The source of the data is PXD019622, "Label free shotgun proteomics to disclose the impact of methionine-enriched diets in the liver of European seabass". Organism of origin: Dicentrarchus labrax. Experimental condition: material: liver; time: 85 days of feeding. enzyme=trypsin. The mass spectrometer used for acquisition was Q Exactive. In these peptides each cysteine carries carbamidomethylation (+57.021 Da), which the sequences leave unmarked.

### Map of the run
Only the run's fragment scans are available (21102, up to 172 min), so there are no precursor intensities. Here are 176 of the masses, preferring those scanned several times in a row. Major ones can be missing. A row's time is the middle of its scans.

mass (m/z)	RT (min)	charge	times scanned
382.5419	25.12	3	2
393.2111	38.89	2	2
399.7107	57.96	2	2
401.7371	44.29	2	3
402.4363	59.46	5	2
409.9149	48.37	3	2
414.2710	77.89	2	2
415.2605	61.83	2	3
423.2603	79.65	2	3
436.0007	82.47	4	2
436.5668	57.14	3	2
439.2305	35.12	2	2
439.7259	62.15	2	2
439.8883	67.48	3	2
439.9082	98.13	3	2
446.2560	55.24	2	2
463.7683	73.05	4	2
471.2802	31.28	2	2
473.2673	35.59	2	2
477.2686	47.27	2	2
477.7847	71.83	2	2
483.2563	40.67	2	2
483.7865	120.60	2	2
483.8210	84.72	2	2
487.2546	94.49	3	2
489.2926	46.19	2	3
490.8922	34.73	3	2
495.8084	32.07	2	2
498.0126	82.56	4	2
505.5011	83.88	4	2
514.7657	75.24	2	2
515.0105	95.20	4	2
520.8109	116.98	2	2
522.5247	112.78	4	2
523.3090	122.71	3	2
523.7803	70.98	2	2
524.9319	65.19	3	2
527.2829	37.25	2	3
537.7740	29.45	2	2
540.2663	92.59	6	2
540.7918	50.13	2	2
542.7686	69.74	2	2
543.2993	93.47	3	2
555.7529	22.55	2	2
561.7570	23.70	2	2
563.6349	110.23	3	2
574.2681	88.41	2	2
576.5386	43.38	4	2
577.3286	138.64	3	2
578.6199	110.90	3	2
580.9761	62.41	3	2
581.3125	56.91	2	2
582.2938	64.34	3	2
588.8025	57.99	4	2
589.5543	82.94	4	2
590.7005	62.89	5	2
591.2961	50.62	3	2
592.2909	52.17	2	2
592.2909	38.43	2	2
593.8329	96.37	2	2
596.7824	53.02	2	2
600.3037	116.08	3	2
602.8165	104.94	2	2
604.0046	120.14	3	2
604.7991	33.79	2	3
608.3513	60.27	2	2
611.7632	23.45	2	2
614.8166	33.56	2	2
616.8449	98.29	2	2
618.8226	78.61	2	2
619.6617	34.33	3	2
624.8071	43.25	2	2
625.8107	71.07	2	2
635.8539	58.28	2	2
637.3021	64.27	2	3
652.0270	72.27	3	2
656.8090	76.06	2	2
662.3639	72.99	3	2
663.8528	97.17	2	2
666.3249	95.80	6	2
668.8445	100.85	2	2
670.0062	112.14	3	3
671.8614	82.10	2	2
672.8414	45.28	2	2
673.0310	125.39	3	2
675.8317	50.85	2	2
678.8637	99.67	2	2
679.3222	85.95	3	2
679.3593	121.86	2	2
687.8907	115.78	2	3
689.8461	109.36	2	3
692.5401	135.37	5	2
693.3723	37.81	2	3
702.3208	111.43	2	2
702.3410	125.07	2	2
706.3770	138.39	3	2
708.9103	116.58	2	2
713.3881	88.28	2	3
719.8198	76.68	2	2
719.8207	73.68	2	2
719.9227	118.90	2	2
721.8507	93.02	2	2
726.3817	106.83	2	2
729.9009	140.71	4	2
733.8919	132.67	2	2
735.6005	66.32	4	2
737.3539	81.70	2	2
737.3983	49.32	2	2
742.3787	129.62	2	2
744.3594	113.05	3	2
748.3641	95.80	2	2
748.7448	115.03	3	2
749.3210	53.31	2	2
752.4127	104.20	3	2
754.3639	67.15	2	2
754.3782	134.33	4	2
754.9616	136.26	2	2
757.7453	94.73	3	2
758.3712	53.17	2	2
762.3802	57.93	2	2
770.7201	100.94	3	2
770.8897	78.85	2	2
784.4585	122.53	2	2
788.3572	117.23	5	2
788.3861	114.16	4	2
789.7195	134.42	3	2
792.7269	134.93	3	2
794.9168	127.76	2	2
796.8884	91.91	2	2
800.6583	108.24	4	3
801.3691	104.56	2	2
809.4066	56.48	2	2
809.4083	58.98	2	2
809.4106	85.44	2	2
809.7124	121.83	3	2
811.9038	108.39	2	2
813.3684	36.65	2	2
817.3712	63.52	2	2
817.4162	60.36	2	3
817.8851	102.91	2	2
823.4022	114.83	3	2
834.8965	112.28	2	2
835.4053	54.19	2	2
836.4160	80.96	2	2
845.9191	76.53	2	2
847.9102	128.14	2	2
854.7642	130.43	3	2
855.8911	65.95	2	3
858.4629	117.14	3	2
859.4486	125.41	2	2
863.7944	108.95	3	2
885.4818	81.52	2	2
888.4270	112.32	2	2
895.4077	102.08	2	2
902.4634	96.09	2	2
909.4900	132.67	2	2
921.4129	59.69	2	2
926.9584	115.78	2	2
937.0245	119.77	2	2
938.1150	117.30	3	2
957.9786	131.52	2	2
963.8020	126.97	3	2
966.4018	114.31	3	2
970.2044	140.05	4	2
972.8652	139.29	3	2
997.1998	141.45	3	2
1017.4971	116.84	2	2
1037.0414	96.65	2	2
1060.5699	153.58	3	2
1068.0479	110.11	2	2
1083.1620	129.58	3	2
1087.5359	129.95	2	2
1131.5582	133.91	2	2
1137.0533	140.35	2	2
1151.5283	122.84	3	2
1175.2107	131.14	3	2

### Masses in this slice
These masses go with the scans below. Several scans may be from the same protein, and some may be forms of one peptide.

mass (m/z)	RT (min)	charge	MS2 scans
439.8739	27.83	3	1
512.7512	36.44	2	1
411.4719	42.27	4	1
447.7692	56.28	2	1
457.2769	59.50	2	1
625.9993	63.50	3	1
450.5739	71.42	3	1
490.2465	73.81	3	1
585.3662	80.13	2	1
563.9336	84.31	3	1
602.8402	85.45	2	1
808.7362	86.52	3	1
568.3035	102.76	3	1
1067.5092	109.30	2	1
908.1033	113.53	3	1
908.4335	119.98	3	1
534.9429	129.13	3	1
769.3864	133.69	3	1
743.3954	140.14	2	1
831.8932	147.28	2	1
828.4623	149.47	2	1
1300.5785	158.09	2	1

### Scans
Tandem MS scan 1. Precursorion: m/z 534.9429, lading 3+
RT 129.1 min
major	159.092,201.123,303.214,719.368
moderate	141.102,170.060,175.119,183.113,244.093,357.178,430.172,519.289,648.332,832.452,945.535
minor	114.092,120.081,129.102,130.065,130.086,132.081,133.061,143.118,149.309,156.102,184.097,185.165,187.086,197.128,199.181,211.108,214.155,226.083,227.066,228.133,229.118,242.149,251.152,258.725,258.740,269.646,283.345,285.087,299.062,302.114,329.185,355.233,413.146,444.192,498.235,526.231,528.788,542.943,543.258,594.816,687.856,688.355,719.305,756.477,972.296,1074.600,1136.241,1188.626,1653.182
Peptide: DLWDQLIAETDKR
P(correct): 0.99
Protein: Spectrin beta chain (sptbn2, A0A8C4DBY1)
Fragment ions:
175.119: y1
303.214: y2
519.289: y4
648.332: y5
719.368: y6
832.452: y7
945.535: y8
1188.626: y10
594.816: y10^2
687.856: y11^2
229.118: b2
528.788: y9-NH3^2
211.108: b2-H2O
201.123: a2
214.155: int. QL-CO
242.149: int. QL
244.093: int. DQ
302.114: int. WD
355.233: int. QLI
357.178: int. DQL
430.172: int. WDQ
543.258: int. LWDQ
159.092: immonium W
688.355: y11^2 13C

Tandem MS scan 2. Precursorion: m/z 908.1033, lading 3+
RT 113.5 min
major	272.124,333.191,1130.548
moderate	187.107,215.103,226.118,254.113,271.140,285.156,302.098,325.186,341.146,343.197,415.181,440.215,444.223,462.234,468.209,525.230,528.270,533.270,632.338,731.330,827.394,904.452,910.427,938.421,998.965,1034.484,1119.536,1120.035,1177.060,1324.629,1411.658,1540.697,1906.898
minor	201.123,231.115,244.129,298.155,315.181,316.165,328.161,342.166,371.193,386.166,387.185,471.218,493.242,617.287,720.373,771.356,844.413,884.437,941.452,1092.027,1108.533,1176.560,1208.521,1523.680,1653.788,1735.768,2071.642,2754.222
Peptide: VDGVNGLADDLIESGHPENASVAEWK
P(correct): 0.99
Protein: Spectrin beta chain (sptbn2, A0A8C4DBY1)
Fragment ions:
333.191: y2
462.234: y3
533.270: y4
632.338: y5
904.452: y8
1130.548: y10
1324.629: y12
1411.658: y13
1540.697: y14
1653.788: y15
827.394: y15^2
941.452: y17^2
998.965: y18^2
1034.484: y19^2
1119.536: y21^2
1176.560: y22^2
215.103: b2
272.124: b3
371.193: b4
315.181: y2-H2O
316.165: y2-NH3
444.223: y3-H2O
1523.680: y14-NH3
254.113: b3-H2O
468.209: b5-NH3
525.230: b6-NH3
938.421: b10-H2O
187.107: a2
244.129: a3
343.197: a4
271.140: int. GVN
285.156: int. NGL
302.098: int. ADD
328.161: int. GVNG
341.146: int. PEN
386.166: int. DGVN
387.185: int. IESG
415.181: int. LADD
1120.035: y21^2 13C

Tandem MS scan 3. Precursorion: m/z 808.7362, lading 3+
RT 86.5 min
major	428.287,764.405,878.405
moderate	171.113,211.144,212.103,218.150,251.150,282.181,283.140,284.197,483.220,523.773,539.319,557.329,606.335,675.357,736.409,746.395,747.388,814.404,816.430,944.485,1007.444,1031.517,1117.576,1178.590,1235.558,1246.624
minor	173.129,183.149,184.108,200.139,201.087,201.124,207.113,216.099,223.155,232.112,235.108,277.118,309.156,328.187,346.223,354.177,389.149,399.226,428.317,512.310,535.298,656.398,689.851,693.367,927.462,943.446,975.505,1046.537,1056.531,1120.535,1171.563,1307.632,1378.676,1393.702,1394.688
Peptide: HLLGNASAPNAAEFSQCVEPLAK
P(correct): 0.99
Protein: Acyl-CoA dehydrogenase family member 11 (ACAD11, E6ZIY7)
Fragment ions:
218.150: y2
428.287: y4
557.329: y5
656.398: y6
816.430: y7
944.485: y8
1031.517: y9
1178.590: y10
1307.632: y11
1378.676: y12
251.150: b2
535.298: b5
606.335: b6
693.367: b7
764.405: b8
975.505: b10
1046.537: b11
523.773: b11^2
1117.576: b12
1246.624: b13
200.139: y2-H2O
201.124: y2-NH3
539.319: y5-H2O
927.462: y8-NH3
346.223: b3-H2O
675.357: b7-H2O
746.395: b8-H2O
223.155: a2
736.409: a8
171.113: int. LG
183.149: int. PL-CO
184.108: int. PN-CO
201.087: int. AE
207.113: int. FS-CO
211.144: int. PL
212.103: int. PN
216.099: int. SQ
235.108: int. FS
277.118: int. EF
282.181: int. PLA
283.140: int. APN
284.197: int. LLG
354.177: int. APNA
389.149: int. CVE
483.220: int. PNAAE

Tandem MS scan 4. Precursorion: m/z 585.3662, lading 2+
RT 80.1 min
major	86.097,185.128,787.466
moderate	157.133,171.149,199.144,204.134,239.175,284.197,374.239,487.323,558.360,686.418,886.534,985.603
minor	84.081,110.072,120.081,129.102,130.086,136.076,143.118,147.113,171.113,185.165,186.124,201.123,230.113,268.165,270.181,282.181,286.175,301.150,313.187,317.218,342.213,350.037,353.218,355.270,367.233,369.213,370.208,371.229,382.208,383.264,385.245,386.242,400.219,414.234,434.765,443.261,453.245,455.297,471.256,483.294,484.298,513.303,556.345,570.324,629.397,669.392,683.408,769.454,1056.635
Peptide: IAVVTGAALGIGK
P(correct): 0.99
Protein: 15-hydroxyprostaglandin dehydrogenase [NAD(+)] (LOC127363653, A0A8C4EY90)
Fragment ions:
147.113: y1
204.134: y2
317.218: y3
374.239: y4
487.323: y5
558.360: y6
629.397: y7
686.418: y8
787.466: y9
886.534: y10
985.603: y11
1056.635: y12
185.128: b2
284.197: b3
383.264: b4
683.408: b8
129.102: y1-H2O
130.086: y1-NH3
186.124: y2-H2O
669.392: y8-NH3
769.454: y9-H2O
434.765: y10-H2O^2
484.298: y11-H2O^2
157.133: a2
355.270: a4
143.118: int. AV-CO
171.113: int. AV
171.149: int. VV-CO
199.144: int. VV
201.123: int. VT
230.113: int. TGA
270.181: int. AVV
301.150: int. TGAA
313.187: int. GAAL
371.229: int. AVVT
84.081: immonium K-NH3
86.097: immonium L/I

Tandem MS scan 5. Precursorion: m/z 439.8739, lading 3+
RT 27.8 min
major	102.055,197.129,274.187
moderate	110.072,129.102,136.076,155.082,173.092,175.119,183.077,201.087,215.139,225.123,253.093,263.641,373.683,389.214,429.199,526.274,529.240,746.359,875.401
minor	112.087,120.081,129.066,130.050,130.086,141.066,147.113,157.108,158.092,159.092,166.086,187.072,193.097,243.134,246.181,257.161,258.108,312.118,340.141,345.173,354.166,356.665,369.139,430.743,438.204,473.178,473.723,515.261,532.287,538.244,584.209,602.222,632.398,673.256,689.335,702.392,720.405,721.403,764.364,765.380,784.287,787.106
Peptide: ELEAEGYHDVR
P(correct): 0.99
Protein: Spectrin beta chain (sptbn2, A0A8C4DBY1)
Fragment ions:
175.119: y1
274.187: y2
389.214: y3
526.274: y4
263.641: y4^2
689.335: y5
345.173: y5^2
746.359: y6
373.683: y6^2
875.401: y7
438.204: y7^2
473.723: y8^2
538.244: y9^2
243.134: b2
157.108: y1-H2O
158.092: y1-NH3
257.161: y2-NH3
429.199: y7-H2O^2
529.240: y9-H2O^2
225.123: b2-H2O
354.166: b3-H2O
102.055: a1
215.139: a2
173.092: int. EA-CO
183.077: int. EA-H2O
187.072: int. EG
201.087: int. EA
253.093: int. HD
258.108: int. AEG
473.178: int. GYHD
110.072: immonium H
112.087: immonium R-NH3
136.076: immonium Y

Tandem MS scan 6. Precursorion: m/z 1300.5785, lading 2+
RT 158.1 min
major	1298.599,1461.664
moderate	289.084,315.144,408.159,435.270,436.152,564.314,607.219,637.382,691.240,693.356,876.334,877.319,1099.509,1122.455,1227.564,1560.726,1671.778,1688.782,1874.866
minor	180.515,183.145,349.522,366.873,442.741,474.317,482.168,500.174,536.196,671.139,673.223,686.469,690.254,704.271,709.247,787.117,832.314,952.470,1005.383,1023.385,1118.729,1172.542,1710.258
Peptide: unassigned

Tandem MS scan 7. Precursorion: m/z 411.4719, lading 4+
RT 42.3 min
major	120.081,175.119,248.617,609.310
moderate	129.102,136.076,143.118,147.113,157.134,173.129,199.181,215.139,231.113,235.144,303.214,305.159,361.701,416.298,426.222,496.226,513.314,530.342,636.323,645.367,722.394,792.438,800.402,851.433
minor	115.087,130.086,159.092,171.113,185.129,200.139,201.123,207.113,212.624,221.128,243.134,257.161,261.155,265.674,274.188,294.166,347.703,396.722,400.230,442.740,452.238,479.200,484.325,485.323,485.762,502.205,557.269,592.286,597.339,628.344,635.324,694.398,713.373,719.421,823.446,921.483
Peptide: HRSDLIEFDNLKR
P(correct): 0.99
Protein: Spectrin beta chain (sptbn2, A0A8C4DBY1)
Fragment ions:
175.119: y1
303.214: y2
416.298: y3
530.342: y4
265.674: y4^2
645.367: y5
792.438: y6
396.722: y6^2
921.483: y7
294.166: b2
496.226: b4
248.617: b4^2
609.310: b5
305.159: b5^2
722.394: b6
361.701: b6^2
851.433: b7
426.222: b7^2
557.269: b9^2
200.139: y3-NH3^2
513.314: y4-NH3
257.161: y4-NH3^2
628.344: y5-NH3
452.238: y7-H2O^2
479.200: b4-NH3
592.286: b5-NH3
694.398: a6
823.446: a7
215.139: int. IE-CO
243.134: int. IE
120.081: immonium F

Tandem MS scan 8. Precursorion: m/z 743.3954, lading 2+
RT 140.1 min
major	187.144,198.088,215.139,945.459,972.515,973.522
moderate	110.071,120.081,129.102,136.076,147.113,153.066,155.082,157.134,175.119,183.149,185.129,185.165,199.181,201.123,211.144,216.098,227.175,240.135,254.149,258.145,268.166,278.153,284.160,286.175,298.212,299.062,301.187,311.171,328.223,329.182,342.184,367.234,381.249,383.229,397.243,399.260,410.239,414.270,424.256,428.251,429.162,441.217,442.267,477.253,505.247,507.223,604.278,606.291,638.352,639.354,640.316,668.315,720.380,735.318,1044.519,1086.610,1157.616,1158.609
Peptide: GSAILVPLMYYMK
P(correct): 0.99
Protein: Cytochrome c1, heme protein, mitochondrial (LOC127371142, A0A8C4ENC9)
Fragment ions:
147.113: y1
278.153: y2
441.217: y3
604.278: y4
735.318: y5
945.459: y7
1044.519: y8
1157.616: y9
216.098: b3
329.182: b4
442.267: b5
129.102: y1-H2O
198.088: b3-H2O
311.171: b4-H2O
424.256: b5-H2O
301.187: a4
414.270: a5
298.212: int. AIL
342.184: int. PLM
505.247: int. PLMY
668.315: int. PLMYY
136.076: immonium Y
1158.609: y9 13C

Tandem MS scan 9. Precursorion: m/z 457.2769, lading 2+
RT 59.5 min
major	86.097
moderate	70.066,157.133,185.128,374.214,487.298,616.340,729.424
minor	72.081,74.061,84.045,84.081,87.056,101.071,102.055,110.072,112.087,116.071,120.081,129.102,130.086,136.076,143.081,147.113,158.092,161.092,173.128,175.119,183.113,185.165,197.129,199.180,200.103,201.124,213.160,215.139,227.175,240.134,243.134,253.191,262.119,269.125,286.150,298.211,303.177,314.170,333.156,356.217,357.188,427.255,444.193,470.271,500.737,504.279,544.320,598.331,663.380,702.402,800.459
Peptide: LALELAQR
P(correct): 0.99
Protein: a variant or close relative of Acyl-CoA dehydrogenase family member 11 (ACAD11, E6ZIY7)
Fragment ions:
175.119: y1
303.177: y2
374.214: y3
487.298: y4
616.340: y5
729.424: y6
800.459: y7
185.128: b2
298.211: b3
427.255: b4
158.092: y1-NH3
286.150: y2-NH3
357.188: y3-NH3
470.271: y4-NH3
598.331: y5-H2O
157.133: a2
200.103: int. AQ
215.139: int. LE-CO
243.134: int. LE
314.170: int. ALE
356.217: int. LEL
84.045: immonium E-H2O
86.097: immonium L/I
101.071: immonium Q
102.055: immonium E
112.087: immonium R-NH3

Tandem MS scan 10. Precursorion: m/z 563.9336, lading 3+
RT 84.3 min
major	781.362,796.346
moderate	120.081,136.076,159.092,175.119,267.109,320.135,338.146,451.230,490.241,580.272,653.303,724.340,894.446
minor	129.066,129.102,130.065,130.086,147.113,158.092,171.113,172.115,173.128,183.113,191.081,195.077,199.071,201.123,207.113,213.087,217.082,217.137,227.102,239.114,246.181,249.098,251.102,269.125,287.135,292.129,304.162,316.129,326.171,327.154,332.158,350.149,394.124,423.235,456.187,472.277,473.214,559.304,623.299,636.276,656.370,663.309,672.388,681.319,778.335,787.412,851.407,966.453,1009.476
Peptide: HEAIETDIGAYWER
P(correct): 0.99
Protein: Spectrin beta chain (sptbn2, A0A8C4DBY1)
Fragment ions:
175.119: y1
304.162: y2
490.241: y3
653.303: y4
327.154: y4^2
724.340: y5
781.362: y6
894.446: y7
1009.476: y8
267.109: b2
338.146: b3
451.230: b4
580.272: b5
681.319: b6
796.346: b7
966.453: b9
158.092: y1-NH3
287.135: y2-NH3
473.214: y3-NH3
636.276: y4-NH3
249.098: b2-H2O
320.135: b3-H2O
663.309: b6-H2O
332.158: b6-H2O^2
778.335: b7-H2O
239.114: a2
423.235: a4
129.066: int. GA
171.113: int. IG
199.071: int. TD-H2O
217.082: int. TD
292.129: int. GAY
316.129: int. WE
350.149: int. YW
136.076: immonium Y
159.092: immonium W

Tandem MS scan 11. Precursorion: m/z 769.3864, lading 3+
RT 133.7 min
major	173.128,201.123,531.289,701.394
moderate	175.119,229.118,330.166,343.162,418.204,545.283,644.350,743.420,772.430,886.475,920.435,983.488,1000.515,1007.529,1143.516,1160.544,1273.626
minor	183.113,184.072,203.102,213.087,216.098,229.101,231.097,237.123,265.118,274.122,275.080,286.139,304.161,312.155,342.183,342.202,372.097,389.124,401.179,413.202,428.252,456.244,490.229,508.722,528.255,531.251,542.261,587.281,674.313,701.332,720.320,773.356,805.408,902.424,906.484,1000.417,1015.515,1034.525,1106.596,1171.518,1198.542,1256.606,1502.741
Peptide: TVETFGGIDILCNNAGILNER
P(correct): 0.99
Protein: 15-hydroxyprostaglandin dehydrogenase [NAD(+)] (LOC127363653, A0A8C4EY90)
Fragment ions:
175.119: y1
304.161: y2
418.204: y3
531.289: y4
701.394: y6
772.430: y7
886.475: y8
1000.515: y9
1160.544: y10
1273.626: y11
201.123: b2
330.166: b3
805.408: b8
920.435: b9
401.179: y3-NH3
983.488: y9-NH3
1143.516: y10-NH3
1256.606: y11-NH3
183.113: b2-H2O
312.155: b3-H2O
413.202: b4-H2O
674.313: b7-H2O
902.424: b9-H2O
1015.515: b10-H2O
173.128: a2
203.102: int. ET-CO
213.087: int. ET-H2O
229.118: int. VE
231.097: int. ET
274.122: int. LC
275.080: int. CN
286.139: int. GID
342.202: int. IDI
343.162: int. GGID
389.124: int. CNN

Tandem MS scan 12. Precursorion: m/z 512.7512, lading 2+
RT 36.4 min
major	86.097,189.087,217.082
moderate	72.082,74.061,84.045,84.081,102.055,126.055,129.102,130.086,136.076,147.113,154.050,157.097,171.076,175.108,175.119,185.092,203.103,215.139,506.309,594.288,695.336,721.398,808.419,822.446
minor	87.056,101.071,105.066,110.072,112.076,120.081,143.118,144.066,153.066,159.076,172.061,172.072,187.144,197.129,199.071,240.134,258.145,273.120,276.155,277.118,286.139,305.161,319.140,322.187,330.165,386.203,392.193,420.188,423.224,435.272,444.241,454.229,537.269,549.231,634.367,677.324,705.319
Peptide: SELTGNFEK
P(correct): 0.99
Protein: Annexin (ANXA11B, E6ZHH6)
Fragment ions:
147.113: y1
276.155: y2
423.224: y3
537.269: y4
594.288: y5
695.336: y6
808.419: y7
217.082: b2
330.165: b3
129.102: y1-H2O
130.086: y1-NH3
258.145: y2-H2O
677.324: y6-H2O
199.071: b2-H2O
189.087: a2
159.076: int. TG
172.072: int. GN
187.144: int. LT-CO
197.129: int. LT-H2O
215.139: int. LT
273.120: int. TGN
277.118: int. FE
319.140: int. GNF
386.203: int. LTGN
420.188: int. TGNF
74.061: immonium T
84.045: immonium E-H2O
84.081: immonium K-NH3
86.097: immonium L/I
87.056: immonium N
102.055: immonium E
120.081: immonium F

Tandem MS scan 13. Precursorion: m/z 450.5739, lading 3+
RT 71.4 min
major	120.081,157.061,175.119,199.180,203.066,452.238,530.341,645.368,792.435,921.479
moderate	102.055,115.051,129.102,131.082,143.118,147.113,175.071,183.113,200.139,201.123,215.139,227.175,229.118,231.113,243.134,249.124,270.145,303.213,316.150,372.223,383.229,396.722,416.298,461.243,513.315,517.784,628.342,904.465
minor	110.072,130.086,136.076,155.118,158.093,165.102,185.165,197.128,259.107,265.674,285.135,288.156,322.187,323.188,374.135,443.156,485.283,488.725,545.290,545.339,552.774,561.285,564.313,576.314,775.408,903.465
Compared with scan 7, the neutral mass is about 293.16 Da lighter. Shared peaks include that scan's y2, y3, y4, y4^2, y5, y6, y6^2 and y7. Moved by the same mass: that scan's b4 to 203.066 (b2 here), b5 to 316.150 (b3 here).
Peptide: SDLIEFDNLKR
P(correct): 0.99
Protein: Spectrin beta chain (sptbn2, A0A8C4DBY1)
Fragment ions:
175.119: y1
303.213: y2
416.298: y3
530.341: y4
265.674: y4^2
645.368: y5
323.188: y5^2
792.435: y6
396.722: y6^2
921.479: y7
461.243: y7^2
517.784: y8^2
203.066: b2
316.150: b3
158.093: y1-NH3
200.139: y3-NH3^2
513.315: y4-NH3
628.342: y5-NH3
775.408: y6-NH3
903.465: y7-H2O
452.238: y7-H2O^2
175.071: a2
288.156: a3
199.180: int. LI-CO
201.123: int. DL-CO
215.139: int. IE-CO
227.175: int. LI
229.118: int. DL
243.134: int. IE
102.055: immonium E
120.081: immonium F

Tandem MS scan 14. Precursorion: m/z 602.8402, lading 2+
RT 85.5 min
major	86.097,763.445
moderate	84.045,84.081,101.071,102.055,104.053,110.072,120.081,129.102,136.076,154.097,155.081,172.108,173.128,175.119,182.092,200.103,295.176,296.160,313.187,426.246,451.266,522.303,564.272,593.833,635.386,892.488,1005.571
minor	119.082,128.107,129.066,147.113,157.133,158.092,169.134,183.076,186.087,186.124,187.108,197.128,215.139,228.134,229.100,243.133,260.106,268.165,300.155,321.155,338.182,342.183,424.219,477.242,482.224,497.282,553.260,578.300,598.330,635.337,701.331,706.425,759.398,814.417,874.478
Peptide: QALEGALALYR
P(correct): 0.99
Protein: Spectrin beta chain (sptbn2, A0A8C4DBY1)
Fragment ions:
175.119: y1
338.182: y2
451.266: y3
522.303: y4
635.386: y5
706.425: y6
763.445: y7
892.488: y8
1005.571: y9
200.103: b2
313.187: b3
158.092: y1-NH3
321.155: y2-NH3
874.478: y8-H2O
182.092: b2-H2O
183.076: b2-NH3
295.176: b3-H2O
296.160: b3-NH3
424.219: b4-H2O
482.224: b5-NH3
553.260: b6-NH3
101.071: a1
172.108: a2
593.833: prec-H2O^2
129.066: int. GA
215.139: int. LE-CO
243.133: int. LE
300.155: int. LEG
84.045: immonium E-H2O
86.097: immonium L/I
102.055: immonium E
136.076: immonium Y

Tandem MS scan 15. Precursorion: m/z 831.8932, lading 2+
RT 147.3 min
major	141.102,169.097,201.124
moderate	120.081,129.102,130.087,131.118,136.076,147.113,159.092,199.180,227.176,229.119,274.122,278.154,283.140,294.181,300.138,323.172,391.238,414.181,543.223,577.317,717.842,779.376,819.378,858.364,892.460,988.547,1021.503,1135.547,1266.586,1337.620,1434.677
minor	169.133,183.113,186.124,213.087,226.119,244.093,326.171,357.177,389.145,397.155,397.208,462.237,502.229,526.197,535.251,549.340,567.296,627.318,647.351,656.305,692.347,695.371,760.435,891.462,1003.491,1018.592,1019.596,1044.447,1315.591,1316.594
Peptide: DIPAMNELSDWLMK
P(correct): 0.99
Protein: Acyl-CoA dehydrogenase family member 11 (ACAD11, E6ZIY7)
Fragment ions:
147.113: y1
278.154: y2
391.238: y3
577.317: y4
692.347: y5
779.376: y6
892.460: y7
1021.503: y8
1135.547: y9
1266.586: y10
1337.620: y11
1434.677: y12
717.842: y12^2
229.119: b2
326.171: b3
397.208: b4
129.102: y1-H2O
130.087: y1-NH3
1003.491: y8-H2O
201.124: a2
141.102: int. PA-CO
169.097: int. PA
244.093: int. NE
300.138: int. PAM
357.177: int. NEL
389.145: int. SDW
414.181: int. PAMN
502.229: int. LSDW
543.223: int. PAMNE
656.305: int. PAMNEL
159.092: immonium W

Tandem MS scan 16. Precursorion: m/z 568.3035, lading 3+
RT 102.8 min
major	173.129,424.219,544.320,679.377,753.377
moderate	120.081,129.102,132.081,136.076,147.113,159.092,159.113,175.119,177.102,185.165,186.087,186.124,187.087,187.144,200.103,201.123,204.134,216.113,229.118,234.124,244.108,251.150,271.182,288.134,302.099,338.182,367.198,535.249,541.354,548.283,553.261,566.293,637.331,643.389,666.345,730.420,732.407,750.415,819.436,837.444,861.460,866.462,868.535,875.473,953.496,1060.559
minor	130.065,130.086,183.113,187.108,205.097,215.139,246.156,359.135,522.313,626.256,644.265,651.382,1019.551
Peptide: LHSLDLASLSLEGYGK
P(correct): 0.99
Protein: Acyl-CoA dehydrogenase family member 11 (ACAD11, E6ZIY7)
Fragment ions:
147.113: y1
204.134: y2
367.198: y3
424.219: y4
553.261: y5
666.345: y6
753.377: y7
866.462: y8
953.496: y9
251.150: b2
338.182: b3
566.293: b5
679.377: b6
750.415: b7
837.444: b8
129.102: y1-H2O
130.086: y1-NH3
186.124: y2-H2O
187.108: y2-NH3
535.249: y5-H2O
548.283: b5-H2O
732.407: b7-H2O
819.436: b8-H2O
1019.551: b10-H2O
651.382: a6
173.129: int. SL-CO
183.113: int. SL-H2O
201.123: int. SL
229.118: int. LD
136.076: immonium Y

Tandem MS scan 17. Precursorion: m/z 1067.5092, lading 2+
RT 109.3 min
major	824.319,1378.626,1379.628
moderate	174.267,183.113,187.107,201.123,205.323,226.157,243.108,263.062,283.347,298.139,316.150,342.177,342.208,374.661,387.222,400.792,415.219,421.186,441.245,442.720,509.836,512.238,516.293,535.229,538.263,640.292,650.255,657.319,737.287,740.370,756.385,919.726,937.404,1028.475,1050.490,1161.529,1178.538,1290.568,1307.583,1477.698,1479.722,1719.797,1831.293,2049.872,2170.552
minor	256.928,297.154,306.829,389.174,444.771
Peptide: VTDVNQVAEQLLSSDNCNK
P(correct): 0.99
Protein: Spectrin beta chain (sptbn2, A0A8C4DBY1)
Fragment ions:
421.186: y3
535.229: y4
650.255: y5
737.287: y6
824.319: y7
937.404: y8
1050.490: y9
1178.538: y10
1307.583: y11
1378.626: y12
1477.698: y13
1719.797: y15
201.123: b2
316.150: b3
415.219: b4
657.319: b6
756.385: b7
1161.529: y10-NH3
1290.568: y11-NH3
183.113: b2-H2O
298.139: b3-H2O
512.238: b5-NH3
640.292: b6-NH3
387.222: a4
243.108: int. NQ
342.177: int. VNQ
441.245: int. VNQV
1379.628: y12 13C

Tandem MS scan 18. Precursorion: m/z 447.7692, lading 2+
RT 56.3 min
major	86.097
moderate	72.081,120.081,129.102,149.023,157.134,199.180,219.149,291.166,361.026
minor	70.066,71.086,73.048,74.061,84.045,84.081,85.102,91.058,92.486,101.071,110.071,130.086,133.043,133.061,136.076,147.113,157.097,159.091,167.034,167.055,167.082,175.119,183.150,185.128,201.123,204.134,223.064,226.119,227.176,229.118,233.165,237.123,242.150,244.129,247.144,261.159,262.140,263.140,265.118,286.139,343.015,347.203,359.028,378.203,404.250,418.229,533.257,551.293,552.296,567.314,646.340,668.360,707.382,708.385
Peptide: LLTYLSGK
P(correct): 0.99
Protein: Acyl-CoA dehydrogenase family member 11 (ACAD11, E6ZIY7)
Fragment ions:
147.113: y1
204.134: y2
291.166: y3
404.250: y4
567.314: y5
668.360: y6
227.176: b2
129.102: y1-H2O
130.086: y1-NH3
199.180: a2
378.203: int. LTY
74.061: immonium T
84.081: immonium K-NH3
86.097: immonium L/I
136.076: immonium Y
Likely also present: AIGVGFATR (2+, m/z 446.26): y1 175.119, b2 185.128, b3 242.150, y3 347.203, y5 551.293, y7 707.382

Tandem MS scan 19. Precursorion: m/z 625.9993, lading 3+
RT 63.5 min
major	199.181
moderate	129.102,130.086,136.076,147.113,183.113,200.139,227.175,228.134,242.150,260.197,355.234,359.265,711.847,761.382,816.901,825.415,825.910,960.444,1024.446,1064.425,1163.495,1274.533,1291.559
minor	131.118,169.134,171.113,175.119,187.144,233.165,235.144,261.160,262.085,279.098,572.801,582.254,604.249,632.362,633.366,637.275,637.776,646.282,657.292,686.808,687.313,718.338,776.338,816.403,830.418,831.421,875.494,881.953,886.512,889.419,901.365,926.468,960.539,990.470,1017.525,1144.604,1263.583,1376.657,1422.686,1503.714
Peptide: ILQVYDEERQQDVLK
P(correct): 0.99
Protein: Sodium/potassium-transporting ATPase subunit beta (A0A8P4KIY0)
Fragment ions:
147.113: y1
260.197: y2
359.265: y3
886.512: y7
1144.604: y9
572.801: y9^2
1422.686: y11
711.847: y11^2
761.382: y12^2
825.415: y13^2
881.953: y14^2
227.175: b2
355.234: b3
990.470: b8
129.102: y1-H2O
130.086: y1-NH3
816.403: y13-H2O^2
816.901: y13-NH3^2
199.181: a2
200.139: int. QV-CO
228.134: int. QV
242.150: int. LQ
279.098: int. YD
136.076: immonium Y
825.910: y13^2 13C

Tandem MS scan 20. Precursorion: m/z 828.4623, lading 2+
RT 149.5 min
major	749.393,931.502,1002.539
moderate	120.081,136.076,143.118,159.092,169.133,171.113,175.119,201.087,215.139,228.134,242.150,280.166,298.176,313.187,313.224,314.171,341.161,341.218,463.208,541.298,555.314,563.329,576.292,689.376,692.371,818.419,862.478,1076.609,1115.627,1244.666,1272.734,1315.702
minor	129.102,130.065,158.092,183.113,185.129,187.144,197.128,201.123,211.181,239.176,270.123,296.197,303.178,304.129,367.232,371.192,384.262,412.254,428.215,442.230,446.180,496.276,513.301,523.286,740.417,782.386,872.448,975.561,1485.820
Peptide: AVGLAELALELLCQR
P(correct): 0.99
Protein: Acyl-CoA dehydrogenase family member 11 (ACAD11, E6ZIY7)
Fragment ions:
175.119: y1
303.178: y2
463.208: y3
576.292: y4
689.376: y5
818.419: y6
931.502: y7
1002.539: y8
1115.627: y9
1244.666: y10
1315.702: y11
1485.820: y13
171.113: b2
228.134: b3
341.218: b4
412.254: b5
541.298: b6
158.092: y1-NH3
446.180: y3-NH3
523.286: b6-H2O
143.118: a2
313.224: a4
384.262: a5
513.301: a6
185.129: int. LA
201.087: int. AE
242.150: int. GLA
314.171: int. LAE
371.192: int. GLAE

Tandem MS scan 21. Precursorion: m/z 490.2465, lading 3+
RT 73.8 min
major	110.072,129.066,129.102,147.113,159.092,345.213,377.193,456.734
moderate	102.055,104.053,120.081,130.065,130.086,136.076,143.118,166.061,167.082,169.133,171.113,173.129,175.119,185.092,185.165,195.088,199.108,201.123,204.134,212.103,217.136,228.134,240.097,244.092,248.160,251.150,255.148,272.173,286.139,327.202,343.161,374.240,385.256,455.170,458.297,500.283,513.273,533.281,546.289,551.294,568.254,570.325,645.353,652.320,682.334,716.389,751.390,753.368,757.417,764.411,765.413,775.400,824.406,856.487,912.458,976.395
Peptide: EQWLHGMEIPTK
P(correct): 0.99
Protein: Spectrin beta chain (sptbn2, A0A8C4DBY1)
Fragment ions:
147.113: y1
248.160: y2
345.213: y3
458.297: y4
775.400: y7
912.458: y8
456.734: y8^2
513.273: y9^2
129.102: y1-H2O
130.086: y1-NH3
327.202: y3-H2O
240.097: b2-H2O
102.055: a1
455.170: int. HGME
104.053: immonium M
110.072: immonium H
159.092: immonium W

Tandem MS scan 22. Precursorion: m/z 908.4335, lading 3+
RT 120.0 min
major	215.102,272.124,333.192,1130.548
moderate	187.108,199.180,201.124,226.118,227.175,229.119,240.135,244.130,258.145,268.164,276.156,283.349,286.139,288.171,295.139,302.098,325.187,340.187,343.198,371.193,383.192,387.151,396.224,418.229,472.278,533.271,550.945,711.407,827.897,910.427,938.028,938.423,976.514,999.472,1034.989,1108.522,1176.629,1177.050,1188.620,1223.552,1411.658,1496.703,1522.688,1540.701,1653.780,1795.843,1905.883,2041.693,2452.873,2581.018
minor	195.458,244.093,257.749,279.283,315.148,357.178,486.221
Relative to scan 2, the neutral mass is about 0.99 Da heavier. The peaks in common include that scan's b3, b4, y2, y4, y10, y13, y14 and y15. Shifted by that mass, divided by the ion's charge: that scan's y22^2 to 1177.050.
Peptide: VDGVN(deam)GLADDLIESGHPENASVAEWK
P(correct): 0.75
Competing matches: none of these (confidence 0.25)
Protein: Spectrin beta chain (sptbn2, A0A8C4DBY1), if the peptide is right
Fragment ions:
333.192: y2
533.271: y4
1130.548: y10
1411.658: y13
1540.701: y14
1653.780: y15
1177.050: y22^2
215.102: b2
272.124: b3
371.193: b4
486.221: b5
910.427: b18^2
1522.688: y14-H2O
187.108: a2
244.130: a3
343.198: a4
199.180: int. LI-CO
201.124: int. DL-CO
227.175: int. LI
229.119: int. DL
240.135: int. ASV-H2O
244.093: int. EN
258.145: int. ASV
286.139: int. N(deam)GL
302.098: int. ADD
357.178: int. N(deam)GLA
387.151: int. DGVN(deam)

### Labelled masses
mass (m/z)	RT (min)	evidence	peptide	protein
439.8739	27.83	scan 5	ELEAEGYHDVR	sptbn2
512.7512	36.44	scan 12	SELTGNFEK	ANXA11B
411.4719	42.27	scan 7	HRSDLIEFDNLKR	sptbn2
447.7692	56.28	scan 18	LLTYLSGK	ACAD11
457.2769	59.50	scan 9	LALELAQR	a variant or close relative of ACAD11
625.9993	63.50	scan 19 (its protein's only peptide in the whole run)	ILQVYDEERQQDVLK	Sodium/potassium-transporting ATPase subunit beta (A0A8P4KIY0) (rests on one peptide)
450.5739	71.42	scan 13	SDLIEFDNLKR	sptbn2
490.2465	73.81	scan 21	EQWLHGMEIPTK	sptbn2
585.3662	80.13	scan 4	IAVVTGAALGIGK	15-hydroxyprostaglandin dehydrogenase [NAD(+)] (A0A8C4EY90)
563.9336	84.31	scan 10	HEAIETDIGAYWER	sptbn2
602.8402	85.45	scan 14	QALEGALALYR	sptbn2
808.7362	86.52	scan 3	HLLGNASAPNAAEFSQCVEPLAK	ACAD11
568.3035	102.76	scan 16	LHSLDLASLSLEGYGK	ACAD11
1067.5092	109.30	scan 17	VTDVNQVAEQLLSSDNCNK	sptbn2
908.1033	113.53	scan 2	VDGVNGLADDLIESGHPENASVAEWK	sptbn2
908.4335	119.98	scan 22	VDGVN(deam)GLADDLIESGHPENASVAEWK (uncertain)	sptbn2, if the peptide is right
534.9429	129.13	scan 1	DLWDQLIAETDKR	sptbn2
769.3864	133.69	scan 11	TVETFGGIDILCNNAGILNER	15-hydroxyprostaglandin dehydrogenase [NAD(+)] (A0A8C4EY90)
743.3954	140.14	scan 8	GSAILVPLMYYMK	Cytochrome c1, heme protein, mitochondrial (A0A8C4ENC9)
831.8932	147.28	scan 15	DIPAMNELSDWLMK	ACAD11
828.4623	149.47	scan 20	AVGLAELALELLCQR	ACAD11
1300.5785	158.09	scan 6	no label	-

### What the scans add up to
- Scans 1, 2, 5, 7, 10, 13, 14, 17 and 21: 9 peptides of Spectrin beta chain (sptbn2, A0A8C4DBY1). These scans cover residues 253-265, 502-515, 525-535, 881-891, 907-918, 943-961, 1609-1621 and 1792-1817 of its 2388 residues. Scan 22 may belong here too.
- Scans 3, 9, 15, 16, 18 and 20: 6 peptides of Acyl-CoA dehydrogenase family member 11 (ACAD11, E6ZIY7) or of its close relatives.
- Scans 4 and 11: 2 peptides of 15-hydroxyprostaglandin dehydrogenase [NAD(+)] (LOC127363653, A0A8C4EY90). These scans cover residues 7-19 and 78-98 of its 262 residues.